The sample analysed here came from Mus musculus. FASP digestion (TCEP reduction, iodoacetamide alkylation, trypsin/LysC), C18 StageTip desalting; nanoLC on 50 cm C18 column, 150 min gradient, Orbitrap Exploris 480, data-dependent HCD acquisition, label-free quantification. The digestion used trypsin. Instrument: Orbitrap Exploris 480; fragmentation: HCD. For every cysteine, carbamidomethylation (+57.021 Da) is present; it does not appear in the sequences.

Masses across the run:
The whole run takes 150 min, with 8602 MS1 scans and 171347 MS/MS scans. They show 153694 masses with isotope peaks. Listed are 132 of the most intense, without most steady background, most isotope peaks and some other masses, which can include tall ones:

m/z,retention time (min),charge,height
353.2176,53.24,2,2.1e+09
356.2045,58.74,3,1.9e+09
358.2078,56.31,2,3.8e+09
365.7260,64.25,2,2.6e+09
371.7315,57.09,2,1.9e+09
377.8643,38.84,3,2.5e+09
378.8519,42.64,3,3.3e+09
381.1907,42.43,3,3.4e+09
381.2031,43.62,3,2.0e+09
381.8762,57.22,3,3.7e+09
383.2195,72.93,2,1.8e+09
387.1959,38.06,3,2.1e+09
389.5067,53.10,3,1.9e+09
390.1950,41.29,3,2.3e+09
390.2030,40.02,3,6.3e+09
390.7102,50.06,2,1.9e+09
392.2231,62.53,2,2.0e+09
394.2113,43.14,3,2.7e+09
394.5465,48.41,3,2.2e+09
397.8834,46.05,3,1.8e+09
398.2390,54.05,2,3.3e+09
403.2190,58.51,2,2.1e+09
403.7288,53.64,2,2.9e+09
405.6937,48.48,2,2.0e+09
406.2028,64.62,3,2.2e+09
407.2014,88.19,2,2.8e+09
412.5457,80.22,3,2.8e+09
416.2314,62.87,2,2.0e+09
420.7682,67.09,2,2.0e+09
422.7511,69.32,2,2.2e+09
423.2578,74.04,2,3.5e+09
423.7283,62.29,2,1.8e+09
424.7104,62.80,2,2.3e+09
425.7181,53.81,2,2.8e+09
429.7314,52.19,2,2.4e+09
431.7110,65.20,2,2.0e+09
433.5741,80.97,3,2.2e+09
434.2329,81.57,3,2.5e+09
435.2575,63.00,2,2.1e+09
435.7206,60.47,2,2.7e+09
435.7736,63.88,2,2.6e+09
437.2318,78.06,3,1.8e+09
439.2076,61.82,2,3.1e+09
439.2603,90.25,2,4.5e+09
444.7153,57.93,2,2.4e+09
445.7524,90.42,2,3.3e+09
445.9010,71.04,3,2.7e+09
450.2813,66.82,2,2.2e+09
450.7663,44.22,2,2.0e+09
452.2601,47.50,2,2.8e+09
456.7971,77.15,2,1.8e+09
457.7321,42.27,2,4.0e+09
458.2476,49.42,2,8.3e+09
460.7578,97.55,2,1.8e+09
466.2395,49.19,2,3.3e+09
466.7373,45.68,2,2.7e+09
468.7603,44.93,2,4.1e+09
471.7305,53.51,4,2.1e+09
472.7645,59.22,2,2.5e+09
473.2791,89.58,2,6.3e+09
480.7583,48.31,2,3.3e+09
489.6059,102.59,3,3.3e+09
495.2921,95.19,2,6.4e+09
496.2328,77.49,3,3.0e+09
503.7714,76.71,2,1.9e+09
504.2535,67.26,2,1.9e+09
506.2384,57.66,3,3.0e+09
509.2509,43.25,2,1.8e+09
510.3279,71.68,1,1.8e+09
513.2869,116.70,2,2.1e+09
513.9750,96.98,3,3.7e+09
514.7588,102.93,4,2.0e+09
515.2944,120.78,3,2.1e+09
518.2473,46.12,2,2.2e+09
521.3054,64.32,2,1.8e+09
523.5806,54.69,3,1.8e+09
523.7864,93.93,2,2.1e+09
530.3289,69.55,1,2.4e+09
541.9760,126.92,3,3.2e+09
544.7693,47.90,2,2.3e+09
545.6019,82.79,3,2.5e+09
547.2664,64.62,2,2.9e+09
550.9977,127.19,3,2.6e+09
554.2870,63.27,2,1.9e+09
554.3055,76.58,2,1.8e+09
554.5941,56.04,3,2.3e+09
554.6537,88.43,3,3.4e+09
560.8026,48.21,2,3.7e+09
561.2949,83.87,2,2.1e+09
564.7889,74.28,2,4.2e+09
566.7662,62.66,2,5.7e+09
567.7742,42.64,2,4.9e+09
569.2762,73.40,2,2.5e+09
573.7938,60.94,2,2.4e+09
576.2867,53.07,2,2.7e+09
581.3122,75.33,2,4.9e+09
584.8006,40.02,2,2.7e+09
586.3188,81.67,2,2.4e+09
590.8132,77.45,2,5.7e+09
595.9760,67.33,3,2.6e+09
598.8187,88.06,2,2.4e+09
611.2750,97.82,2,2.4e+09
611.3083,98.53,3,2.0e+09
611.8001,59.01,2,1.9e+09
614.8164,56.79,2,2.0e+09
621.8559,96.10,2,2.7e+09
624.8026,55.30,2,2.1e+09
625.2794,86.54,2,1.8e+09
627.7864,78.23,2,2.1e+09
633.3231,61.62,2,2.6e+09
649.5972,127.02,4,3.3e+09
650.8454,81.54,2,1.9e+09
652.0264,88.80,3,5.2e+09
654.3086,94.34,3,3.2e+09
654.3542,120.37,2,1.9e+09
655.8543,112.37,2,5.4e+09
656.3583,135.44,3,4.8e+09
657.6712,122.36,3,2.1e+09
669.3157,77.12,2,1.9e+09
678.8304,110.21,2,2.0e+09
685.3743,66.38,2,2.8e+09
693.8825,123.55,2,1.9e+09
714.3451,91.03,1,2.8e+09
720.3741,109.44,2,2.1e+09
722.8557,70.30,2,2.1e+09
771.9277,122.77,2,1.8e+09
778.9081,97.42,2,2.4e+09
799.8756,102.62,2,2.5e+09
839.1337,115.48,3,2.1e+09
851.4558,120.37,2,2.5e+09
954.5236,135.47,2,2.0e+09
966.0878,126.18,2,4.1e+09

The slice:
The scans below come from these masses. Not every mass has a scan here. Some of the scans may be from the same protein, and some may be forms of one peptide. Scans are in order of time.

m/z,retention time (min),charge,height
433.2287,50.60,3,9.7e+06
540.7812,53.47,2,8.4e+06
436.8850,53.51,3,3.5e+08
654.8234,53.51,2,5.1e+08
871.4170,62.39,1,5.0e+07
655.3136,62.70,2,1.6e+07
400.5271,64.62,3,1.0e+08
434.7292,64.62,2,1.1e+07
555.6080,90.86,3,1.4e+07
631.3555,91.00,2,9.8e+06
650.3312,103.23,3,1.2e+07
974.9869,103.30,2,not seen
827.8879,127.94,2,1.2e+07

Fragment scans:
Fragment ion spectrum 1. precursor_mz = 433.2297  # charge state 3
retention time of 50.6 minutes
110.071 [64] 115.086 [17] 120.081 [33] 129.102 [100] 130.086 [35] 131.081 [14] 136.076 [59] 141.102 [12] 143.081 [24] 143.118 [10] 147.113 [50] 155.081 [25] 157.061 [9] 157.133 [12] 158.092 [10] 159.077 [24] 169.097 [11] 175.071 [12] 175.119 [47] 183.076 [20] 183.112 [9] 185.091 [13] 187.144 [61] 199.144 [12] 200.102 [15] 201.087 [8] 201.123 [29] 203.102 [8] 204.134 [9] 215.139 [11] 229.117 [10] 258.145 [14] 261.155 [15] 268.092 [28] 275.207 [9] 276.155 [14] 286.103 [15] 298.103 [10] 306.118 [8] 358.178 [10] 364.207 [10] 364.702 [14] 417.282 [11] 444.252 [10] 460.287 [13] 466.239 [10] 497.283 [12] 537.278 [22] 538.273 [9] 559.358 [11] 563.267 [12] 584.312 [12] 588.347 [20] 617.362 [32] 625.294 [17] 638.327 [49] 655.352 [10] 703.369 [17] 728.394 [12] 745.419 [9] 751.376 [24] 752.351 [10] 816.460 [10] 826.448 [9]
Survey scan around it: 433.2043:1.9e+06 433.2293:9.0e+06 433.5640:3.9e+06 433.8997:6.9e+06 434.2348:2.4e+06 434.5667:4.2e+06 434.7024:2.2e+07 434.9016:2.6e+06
Leading candidate: EAD(-h2o)LAAQAEAAKK, 80% / E(-h2o)ADLAAQAEAAKK, 5% / something else, 15%
The fragments leave the site open.
Source protein: Large ribosomal subunit protein uL11m (Mrpl11, Q9CQF0)
Marked peaks, taking the likeliest candidate: 147.113 y1, 275.207 y2, 417.282 y4, 617.362 y6, 745.419 y7, 816.460 y8, 444.252 y9 2+, 201.087 b2, 298.103 b3, 752.351 b8, 129.102 y1-H2O, 130.086 y1-NH3, 728.394 y7-NH3, 364.207 y7-H2O 2+, 364.702 y7-NH3 2+, 183.076 b2-H2O

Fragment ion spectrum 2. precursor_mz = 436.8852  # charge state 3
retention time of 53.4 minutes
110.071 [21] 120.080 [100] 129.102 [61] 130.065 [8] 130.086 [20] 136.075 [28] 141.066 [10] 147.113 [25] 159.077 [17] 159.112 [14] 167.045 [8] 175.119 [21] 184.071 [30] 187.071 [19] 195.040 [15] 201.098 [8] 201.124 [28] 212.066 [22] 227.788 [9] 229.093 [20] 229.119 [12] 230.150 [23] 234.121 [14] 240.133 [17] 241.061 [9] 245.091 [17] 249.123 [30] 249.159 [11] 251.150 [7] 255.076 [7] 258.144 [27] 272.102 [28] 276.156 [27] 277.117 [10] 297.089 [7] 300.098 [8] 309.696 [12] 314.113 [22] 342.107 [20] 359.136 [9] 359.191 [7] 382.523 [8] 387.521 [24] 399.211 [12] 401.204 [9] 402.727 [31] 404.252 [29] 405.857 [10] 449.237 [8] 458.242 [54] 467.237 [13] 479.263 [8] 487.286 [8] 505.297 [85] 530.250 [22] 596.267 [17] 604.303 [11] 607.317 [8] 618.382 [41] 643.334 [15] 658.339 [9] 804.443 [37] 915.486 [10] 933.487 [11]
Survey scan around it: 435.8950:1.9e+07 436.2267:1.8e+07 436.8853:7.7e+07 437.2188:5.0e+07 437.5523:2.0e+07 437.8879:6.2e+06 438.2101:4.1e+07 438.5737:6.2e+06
Leading candidate: NNFEGEITKEK, 99%
Source protein: Protein disulfide-isomerase (P4hb, P09103)
Marked peaks: 147.113 y1, 276.156 y2, 404.252 y3, 505.297 y4, 618.382 y5, 309.696 y5 2+, 804.443 y7, 402.727 y7 2+, 933.487 y8, 229.093 b2, 129.102 y1-H2O, 130.086 y1-NH3, 258.144 y2-H2O, 487.286 y4-H2O, 915.486 y8-H2O, 458.242 y8-H2O 2+, 212.066 b2-NH3, 359.136 b3-NH3, 201.098 a2, 159.077 int EG-CO, 187.071 int EG, 230.150 int TK, 249.123 int FE-CO, 277.117 int FE, 359.191 int TKE, 401.204 int GEIT, 120.080 Imm-F

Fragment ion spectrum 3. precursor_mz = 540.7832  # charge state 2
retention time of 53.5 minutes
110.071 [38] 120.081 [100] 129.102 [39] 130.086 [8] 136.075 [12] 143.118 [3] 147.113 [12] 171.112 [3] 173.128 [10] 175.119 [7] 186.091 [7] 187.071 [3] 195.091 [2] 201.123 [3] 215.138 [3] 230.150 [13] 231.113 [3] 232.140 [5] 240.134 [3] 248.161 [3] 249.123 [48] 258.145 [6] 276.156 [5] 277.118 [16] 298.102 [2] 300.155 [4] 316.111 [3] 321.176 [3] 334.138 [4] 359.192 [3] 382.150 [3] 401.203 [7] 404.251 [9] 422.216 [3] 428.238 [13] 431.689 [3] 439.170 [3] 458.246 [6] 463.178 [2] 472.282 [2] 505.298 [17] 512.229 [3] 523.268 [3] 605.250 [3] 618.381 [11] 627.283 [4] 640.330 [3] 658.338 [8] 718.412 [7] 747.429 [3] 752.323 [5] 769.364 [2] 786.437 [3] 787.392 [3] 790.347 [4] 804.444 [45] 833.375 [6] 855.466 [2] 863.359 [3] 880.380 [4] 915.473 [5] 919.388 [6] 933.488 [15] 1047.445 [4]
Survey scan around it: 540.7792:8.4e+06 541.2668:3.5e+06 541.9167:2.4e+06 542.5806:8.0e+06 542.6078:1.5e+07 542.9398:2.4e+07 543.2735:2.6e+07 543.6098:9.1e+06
Compared with scan 2, this peptide measures about 228.08 Da lighter. Recurring here: scan 2's y1, y2, y3, y4, y5, y7 and y8.
Leading candidate: FEGEITKEK, 99%
Source protein: Protein disulfide-isomerase (P4hb, P09103)
Marked peaks: 147.113 y1, 276.156 y2, 404.251 y3, 505.298 y4, 618.381 y5, 747.429 y6, 804.444 y7, 933.488 y8, 277.118 b2, 334.138 b3, 463.178 b4, 129.102 y1-H2O, 130.086 y1-NH3, 258.145 y2-H2O, 786.437 y7-H2O, 915.473 y8-H2O, 458.246 y8-H2O 2+, 787.392 b7-H2O, 249.123 a2, 187.071 int EG, 215.138 int IT, 230.150 int TK, 298.102 int EGE-H2O, 300.155 int GEI, 316.111 int EGE, 359.192 int TKE, 401.203 int GEIT, 120.081 Imm-F

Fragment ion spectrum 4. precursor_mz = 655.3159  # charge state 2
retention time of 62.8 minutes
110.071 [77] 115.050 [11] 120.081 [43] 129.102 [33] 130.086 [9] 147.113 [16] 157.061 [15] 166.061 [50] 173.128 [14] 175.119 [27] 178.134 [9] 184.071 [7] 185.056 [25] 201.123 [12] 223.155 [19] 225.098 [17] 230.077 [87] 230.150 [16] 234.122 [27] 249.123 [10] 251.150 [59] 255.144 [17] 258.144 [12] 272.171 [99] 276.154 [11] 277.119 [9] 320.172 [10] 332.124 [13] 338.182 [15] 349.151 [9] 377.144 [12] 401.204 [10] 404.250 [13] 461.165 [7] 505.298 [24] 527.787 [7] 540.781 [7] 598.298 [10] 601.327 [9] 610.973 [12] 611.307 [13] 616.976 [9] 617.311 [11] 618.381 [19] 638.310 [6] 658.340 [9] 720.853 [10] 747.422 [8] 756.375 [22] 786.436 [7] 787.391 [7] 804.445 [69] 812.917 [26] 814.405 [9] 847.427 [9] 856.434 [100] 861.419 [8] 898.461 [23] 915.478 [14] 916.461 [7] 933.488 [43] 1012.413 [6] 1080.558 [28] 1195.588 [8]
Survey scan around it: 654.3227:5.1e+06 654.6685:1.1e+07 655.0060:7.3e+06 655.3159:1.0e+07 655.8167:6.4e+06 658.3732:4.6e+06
Relative to scan 2, the neutral mass is about 0.98 Da heavier. The peaks in common include that scan's y1, y2, y3, y4, y5, y7 and y8. Moved by the same mass: that scan's b2 to 230.077.
Leading candidate: NN(deam)FEGEITKEK, 95%
Source protein: Protein disulfide-isomerase (P4hb, P09103)
Marked peaks: 147.113 y1, 276.154 y2, 404.250 y3, 505.298 y4, 618.381 y5, 747.422 y6, 804.445 y7, 933.488 y8, 1080.558 y9, 540.781 y9 2+, 1195.588 y10, 598.298 y10 2+, 230.077 b2, 377.144 b3, 129.102 y1-H2O, 130.086 y1-NH3, 258.144 y2-H2O, 786.436 y7-H2O, 915.478 y8-H2O, 916.461 y8-NH3, 349.151 a3, 401.204 int GEIT, 120.081 Imm-F

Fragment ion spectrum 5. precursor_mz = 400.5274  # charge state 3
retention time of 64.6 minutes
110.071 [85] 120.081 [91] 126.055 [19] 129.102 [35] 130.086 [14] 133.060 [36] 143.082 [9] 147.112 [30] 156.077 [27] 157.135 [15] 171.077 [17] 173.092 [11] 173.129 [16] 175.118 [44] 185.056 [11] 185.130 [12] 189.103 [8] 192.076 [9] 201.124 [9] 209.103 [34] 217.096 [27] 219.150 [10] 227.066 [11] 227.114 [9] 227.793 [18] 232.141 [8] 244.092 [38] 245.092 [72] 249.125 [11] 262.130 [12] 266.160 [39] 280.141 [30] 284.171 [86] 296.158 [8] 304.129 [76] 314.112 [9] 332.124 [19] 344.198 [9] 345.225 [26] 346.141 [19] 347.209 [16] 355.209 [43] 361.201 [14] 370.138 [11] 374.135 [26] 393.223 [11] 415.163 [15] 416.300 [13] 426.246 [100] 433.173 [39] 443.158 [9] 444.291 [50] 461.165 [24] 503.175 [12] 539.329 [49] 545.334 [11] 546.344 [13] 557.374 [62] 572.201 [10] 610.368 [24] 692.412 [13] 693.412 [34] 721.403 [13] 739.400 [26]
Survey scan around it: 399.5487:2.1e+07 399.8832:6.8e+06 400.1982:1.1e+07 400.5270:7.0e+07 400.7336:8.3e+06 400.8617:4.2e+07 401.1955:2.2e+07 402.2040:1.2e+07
Leading candidate: SN(-nh3)FEEALAAHK, 70% / something else, 30%
Source protein: Protein disulfide-isomerase (P4hb, P09103), if the peptide is right
Marked peaks: 147.112 y1, 284.171 y2, 355.209 y3, 426.246 y4, 539.329 y5, 610.368 y6, 739.400 y7, 185.056 b2, 332.124 b3, 461.165 b4, 129.102 y1-H2O, 130.086 y1-NH3, 266.160 y2-H2O, 721.403 y7-H2O, 361.201 y7-H2O 2+, 314.112 b3-H2O, 443.158 b4-H2O, 572.201 b5-H2O, 304.129 a3, 433.173 a4, 143.082 int AA, 157.135 int AL-CO, 185.130 int AL, 209.103 int AH, 217.096 int N(-nh3)F-CO, 245.092 int N(-nh3)F, 280.141 int AAH, 374.135 int N(-nh3)FE, 393.223 int LAAH, 503.175 int N(-nh3)FEE, 110.071 Imm-H, 120.081 Imm-F

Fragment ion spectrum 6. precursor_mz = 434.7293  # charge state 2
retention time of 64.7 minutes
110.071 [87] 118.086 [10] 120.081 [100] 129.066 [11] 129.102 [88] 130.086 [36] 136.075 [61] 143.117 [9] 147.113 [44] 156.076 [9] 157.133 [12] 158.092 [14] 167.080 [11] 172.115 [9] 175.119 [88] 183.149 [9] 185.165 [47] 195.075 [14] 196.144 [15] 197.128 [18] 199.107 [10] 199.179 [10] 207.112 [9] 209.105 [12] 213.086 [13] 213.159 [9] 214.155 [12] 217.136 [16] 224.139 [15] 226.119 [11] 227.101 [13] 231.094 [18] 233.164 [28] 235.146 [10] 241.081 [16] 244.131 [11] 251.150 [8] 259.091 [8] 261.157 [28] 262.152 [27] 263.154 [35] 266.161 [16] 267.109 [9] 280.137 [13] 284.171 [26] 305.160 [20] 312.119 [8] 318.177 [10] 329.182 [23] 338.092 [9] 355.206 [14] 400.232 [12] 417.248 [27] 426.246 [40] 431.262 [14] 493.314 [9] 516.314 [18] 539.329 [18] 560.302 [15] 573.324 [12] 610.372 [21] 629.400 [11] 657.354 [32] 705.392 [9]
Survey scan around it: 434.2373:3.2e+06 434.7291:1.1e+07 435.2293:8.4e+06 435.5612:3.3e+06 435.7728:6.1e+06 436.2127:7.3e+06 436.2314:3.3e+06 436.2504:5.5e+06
Leading candidate: EEALAAHK, 99%
Source protein: Protein disulfide-isomerase (P4hb, P09103)
Marked peaks: 147.113 y1, 284.171 y2, 355.206 y3, 426.246 y4, 539.329 y5, 610.372 y6, 259.091 b2, 129.102 y1-H2O, 130.086 y1-NH3, 266.161 y2-H2O, 241.081 b2-H2O, 312.119 b3-H2O, 231.094 a2, 280.137 int AAH, 110.071 Imm-H

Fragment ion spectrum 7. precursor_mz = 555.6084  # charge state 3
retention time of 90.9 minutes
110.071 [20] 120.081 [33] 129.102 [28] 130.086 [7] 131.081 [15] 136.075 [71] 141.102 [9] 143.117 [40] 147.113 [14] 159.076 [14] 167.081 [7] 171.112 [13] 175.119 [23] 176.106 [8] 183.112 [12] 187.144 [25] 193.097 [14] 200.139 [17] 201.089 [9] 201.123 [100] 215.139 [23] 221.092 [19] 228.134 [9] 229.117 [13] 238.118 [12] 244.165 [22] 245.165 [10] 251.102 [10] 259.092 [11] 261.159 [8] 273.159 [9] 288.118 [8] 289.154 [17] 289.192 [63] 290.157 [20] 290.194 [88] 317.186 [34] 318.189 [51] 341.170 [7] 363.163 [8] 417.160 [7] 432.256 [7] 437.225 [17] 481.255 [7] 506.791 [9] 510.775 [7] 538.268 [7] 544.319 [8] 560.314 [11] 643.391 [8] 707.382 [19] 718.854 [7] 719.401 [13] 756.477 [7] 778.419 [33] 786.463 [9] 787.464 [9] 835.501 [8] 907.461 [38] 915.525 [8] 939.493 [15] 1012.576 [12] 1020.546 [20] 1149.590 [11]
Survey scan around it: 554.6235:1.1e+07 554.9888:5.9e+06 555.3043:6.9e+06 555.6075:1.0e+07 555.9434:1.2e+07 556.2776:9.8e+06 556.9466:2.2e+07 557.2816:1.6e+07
Leading candidate: DLSAEELEAFQKER, 99%
Source protein: Large ribosomal subunit protein uL11m (Mrpl11, Q9CQF0)
Marked peaks: 175.119 y1, 432.256 y3, 560.314 y4, 707.382 y5, 778.419 y6, 907.461 y7, 1020.546 y8, 510.775 y8 2+, 1149.590 y9, 718.854 y12 2+, 229.117 b2, 201.123 a2, 288.118 int SAE, 417.160 int SAEE, 120.081 Imm-F

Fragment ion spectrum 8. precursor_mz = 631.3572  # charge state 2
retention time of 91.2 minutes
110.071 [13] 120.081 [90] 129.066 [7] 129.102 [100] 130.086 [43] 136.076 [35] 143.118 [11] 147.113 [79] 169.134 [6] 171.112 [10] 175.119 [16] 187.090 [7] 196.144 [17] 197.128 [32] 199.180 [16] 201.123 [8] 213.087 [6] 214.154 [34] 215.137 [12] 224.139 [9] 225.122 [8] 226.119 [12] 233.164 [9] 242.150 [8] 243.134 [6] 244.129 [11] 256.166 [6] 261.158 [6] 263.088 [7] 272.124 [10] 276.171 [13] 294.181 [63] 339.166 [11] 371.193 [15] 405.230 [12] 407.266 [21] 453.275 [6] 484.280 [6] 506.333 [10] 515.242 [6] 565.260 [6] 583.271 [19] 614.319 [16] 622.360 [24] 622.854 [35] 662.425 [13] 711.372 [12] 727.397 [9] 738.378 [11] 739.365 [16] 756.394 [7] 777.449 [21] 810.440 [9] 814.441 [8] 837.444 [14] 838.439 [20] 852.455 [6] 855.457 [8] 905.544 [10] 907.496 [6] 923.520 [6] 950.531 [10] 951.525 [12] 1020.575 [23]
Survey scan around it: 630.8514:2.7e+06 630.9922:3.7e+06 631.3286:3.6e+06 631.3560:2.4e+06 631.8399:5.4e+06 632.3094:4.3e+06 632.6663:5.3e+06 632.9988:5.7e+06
Leading candidate: QLDKDGVVLFK, 99%
Source protein: Protein disulfide-isomerase (P4hb, P09103)
Marked peaks: 147.113 y1, 294.181 y2, 407.266 y3, 506.333 y4, 662.425 y6, 777.449 y7, 905.544 y8, 453.275 y8 2+, 1020.575 y9, 242.150 b2, 756.394 b7, 855.457 b8, 129.102 y1-H2O, 130.086 y1-NH3, 276.171 y2-H2O, 224.139 b2-H2O, 225.122 b2-NH3, 339.166 b3-H2O, 583.271 b5-NH3, 738.378 b7-H2O, 739.365 b7-NH3, 837.444 b8-H2O, 950.531 b9-H2O, 214.154 a2, 622.360 precursor-H2O 2+, 622.854 precursor-NH3 2+, 233.164 int LF-CO, 244.129 int DK, 256.166 int GVV, 261.158 int LF, 272.124 int DGV, 371.193 int DGVV, 120.081 Imm-F

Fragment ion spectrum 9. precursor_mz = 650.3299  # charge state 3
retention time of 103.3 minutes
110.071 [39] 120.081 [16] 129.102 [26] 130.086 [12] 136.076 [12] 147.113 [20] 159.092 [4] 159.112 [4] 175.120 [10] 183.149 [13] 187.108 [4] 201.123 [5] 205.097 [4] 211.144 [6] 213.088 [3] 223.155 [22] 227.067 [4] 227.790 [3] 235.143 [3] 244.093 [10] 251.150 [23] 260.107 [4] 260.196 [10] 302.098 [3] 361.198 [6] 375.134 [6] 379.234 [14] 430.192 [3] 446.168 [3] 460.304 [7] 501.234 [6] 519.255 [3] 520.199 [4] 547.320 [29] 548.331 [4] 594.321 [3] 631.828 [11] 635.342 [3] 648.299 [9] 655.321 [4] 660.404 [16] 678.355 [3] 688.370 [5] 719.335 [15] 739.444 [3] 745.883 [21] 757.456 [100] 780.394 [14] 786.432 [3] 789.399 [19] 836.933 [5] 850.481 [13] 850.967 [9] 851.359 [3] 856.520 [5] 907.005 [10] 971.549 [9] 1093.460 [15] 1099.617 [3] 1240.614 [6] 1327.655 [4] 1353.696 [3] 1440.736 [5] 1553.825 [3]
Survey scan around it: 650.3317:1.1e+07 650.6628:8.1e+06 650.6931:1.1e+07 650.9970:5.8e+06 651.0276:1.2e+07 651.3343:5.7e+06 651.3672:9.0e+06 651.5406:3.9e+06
Leading candidate: AKDDAFAMQDVPLSSVVR, 99%
Source protein: Large ribosomal subunit protein uL11m (Mrpl11, Q9CQF0)
Marked peaks: 175.120 y1, 547.320 y5, 660.404 y6, 757.456 y7, 379.234 y7 2+, 856.520 y8, 971.549 y9, 1099.617 y10, 430.192 b4, 501.234 b5, 648.299 b6, 719.335 b7, 1093.460 b10, 739.444 y7-H2O, 302.098 int DDA, 375.134 int MQD, 446.168 int AMQD, 120.081 Imm-F

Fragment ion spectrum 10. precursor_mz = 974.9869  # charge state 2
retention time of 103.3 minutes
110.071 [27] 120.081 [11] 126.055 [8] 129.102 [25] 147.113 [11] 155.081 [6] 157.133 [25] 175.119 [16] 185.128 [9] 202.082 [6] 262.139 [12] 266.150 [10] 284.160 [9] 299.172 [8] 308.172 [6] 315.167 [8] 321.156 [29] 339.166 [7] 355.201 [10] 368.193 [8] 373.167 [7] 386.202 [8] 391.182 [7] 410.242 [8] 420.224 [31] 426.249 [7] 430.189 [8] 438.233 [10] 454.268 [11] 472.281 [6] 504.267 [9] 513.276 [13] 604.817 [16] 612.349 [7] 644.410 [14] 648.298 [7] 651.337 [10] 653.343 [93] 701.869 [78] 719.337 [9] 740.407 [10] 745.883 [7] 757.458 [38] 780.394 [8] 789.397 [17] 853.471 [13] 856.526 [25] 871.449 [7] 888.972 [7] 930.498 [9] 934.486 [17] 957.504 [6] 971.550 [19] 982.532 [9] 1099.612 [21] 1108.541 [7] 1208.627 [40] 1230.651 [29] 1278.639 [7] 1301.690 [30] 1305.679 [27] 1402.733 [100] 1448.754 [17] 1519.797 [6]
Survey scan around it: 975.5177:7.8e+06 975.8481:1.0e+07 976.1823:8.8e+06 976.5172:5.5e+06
The same neutral mass as scan 9, at another charge and at about the same time. The peaks in common include that scan's b4, b6, b7, y1, y7, y8, y9 and y10.
Leading candidate: AKDDAFAMQDVPLSSVVR, 90%
Source protein: Large ribosomal subunit protein uL11m (Mrpl11, Q9CQF0)
Marked peaks: 175.119 y1, 757.458 y7, 856.526 y8, 971.550 y9, 1099.612 y10, 1230.651 y11, 1301.690 y12, 1448.754 y13, 1519.797 y14, 315.167 b3, 430.189 b4, 648.298 b6, 719.337 b7, 120.081 Imm-F

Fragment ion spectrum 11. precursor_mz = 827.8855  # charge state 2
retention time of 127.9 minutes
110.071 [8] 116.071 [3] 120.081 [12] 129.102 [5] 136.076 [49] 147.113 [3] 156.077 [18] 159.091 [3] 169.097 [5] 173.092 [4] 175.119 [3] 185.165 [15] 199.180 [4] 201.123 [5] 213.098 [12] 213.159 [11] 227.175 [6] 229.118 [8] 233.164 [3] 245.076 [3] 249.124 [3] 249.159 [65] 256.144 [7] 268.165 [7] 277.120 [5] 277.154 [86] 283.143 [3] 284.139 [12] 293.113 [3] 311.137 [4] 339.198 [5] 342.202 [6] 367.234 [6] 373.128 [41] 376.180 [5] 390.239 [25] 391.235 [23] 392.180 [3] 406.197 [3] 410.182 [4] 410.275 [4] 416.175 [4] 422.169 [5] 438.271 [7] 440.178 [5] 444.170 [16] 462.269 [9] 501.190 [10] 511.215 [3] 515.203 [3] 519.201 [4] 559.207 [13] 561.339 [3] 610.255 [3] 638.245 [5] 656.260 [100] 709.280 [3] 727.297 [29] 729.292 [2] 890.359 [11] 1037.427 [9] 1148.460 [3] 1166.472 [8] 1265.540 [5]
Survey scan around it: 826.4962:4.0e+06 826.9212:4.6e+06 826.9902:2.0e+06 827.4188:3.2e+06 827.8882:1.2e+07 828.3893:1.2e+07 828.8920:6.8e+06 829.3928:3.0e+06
Leading candidate: YLLVEFYAPWCGH, 99%
Source protein: Protein disulfide-isomerase (P4hb, P09103)
Marked peaks: 156.077 y1, 213.098 y2, 373.128 y3, 559.207 y4, 656.260 y5, 727.297 y6, 890.359 y7, 1037.427 y8, 1166.472 y9, 1265.540 y10, 277.154 b2, 390.239 b3, 1148.460 y9-H2O, 249.159 a2, 169.097 int AP, 185.165 int LV-CO, 199.180 int LL-CO, 201.123 int VE-CO, 213.159 int LV, 227.175 int LL, 229.118 int VE, 249.124 int EF-CO, 256.144 int PW-CO, 277.120 int EF, 283.143 int FY-CO, 284.139 int PW, 311.137 int FY, 342.202 int LVE, 422.169 int EFY-H2O, 440.178 int EFY, 444.170 int PWC, 501.190 int PWCG, 511.215 int EFYA, 515.203 int APWC, 110.071 Imm-H, 120.081 Imm-F, 136.076 Imm-Y, 159.091 Imm-W

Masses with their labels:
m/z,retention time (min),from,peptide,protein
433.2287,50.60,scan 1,EAD(-h2o)LAAQAEAAKK (site uncertain),Mrpl11
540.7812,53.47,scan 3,FEGEITKEK,P4hb
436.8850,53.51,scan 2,NNFEGEITKEK,P4hb
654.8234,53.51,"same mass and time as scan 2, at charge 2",NNFEGEITKEK,P4hb
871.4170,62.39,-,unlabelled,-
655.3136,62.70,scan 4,NN(deam)FEGEITKEK,P4hb
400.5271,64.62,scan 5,SN(-nh3)FEEALAAHK (uncertain),"P4hb, if the peptide is right"
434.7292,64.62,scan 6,EEALAAHK,P4hb
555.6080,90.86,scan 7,DLSAEELEAFQKER,Mrpl11
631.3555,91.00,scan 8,QLDKDGVVLFK,P4hb
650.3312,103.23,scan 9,AKDDAFAMQDVPLSSVVR,Mrpl11
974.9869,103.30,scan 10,AKDDAFAMQDVPLSSVVR,Mrpl11
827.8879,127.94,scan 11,YLLVEFYAPWCGH,P4hb

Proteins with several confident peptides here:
- Scans 1, 7, 9 and 10: 3 peptides of Large ribosomal subunit protein uL11m (Mrpl11, Q9CQF0). These scans cover residues 125-142, 158-171 and 180-192 of its 192 residues.
- Scans 2, 3, 4, 6, 8 and 11: 5 peptides of Protein disulfide-isomerase (P4hb, P09103). These scans cover residues 37-57, 199-209 and 216-226 of its 509 residues. Scan 5 may belong here too.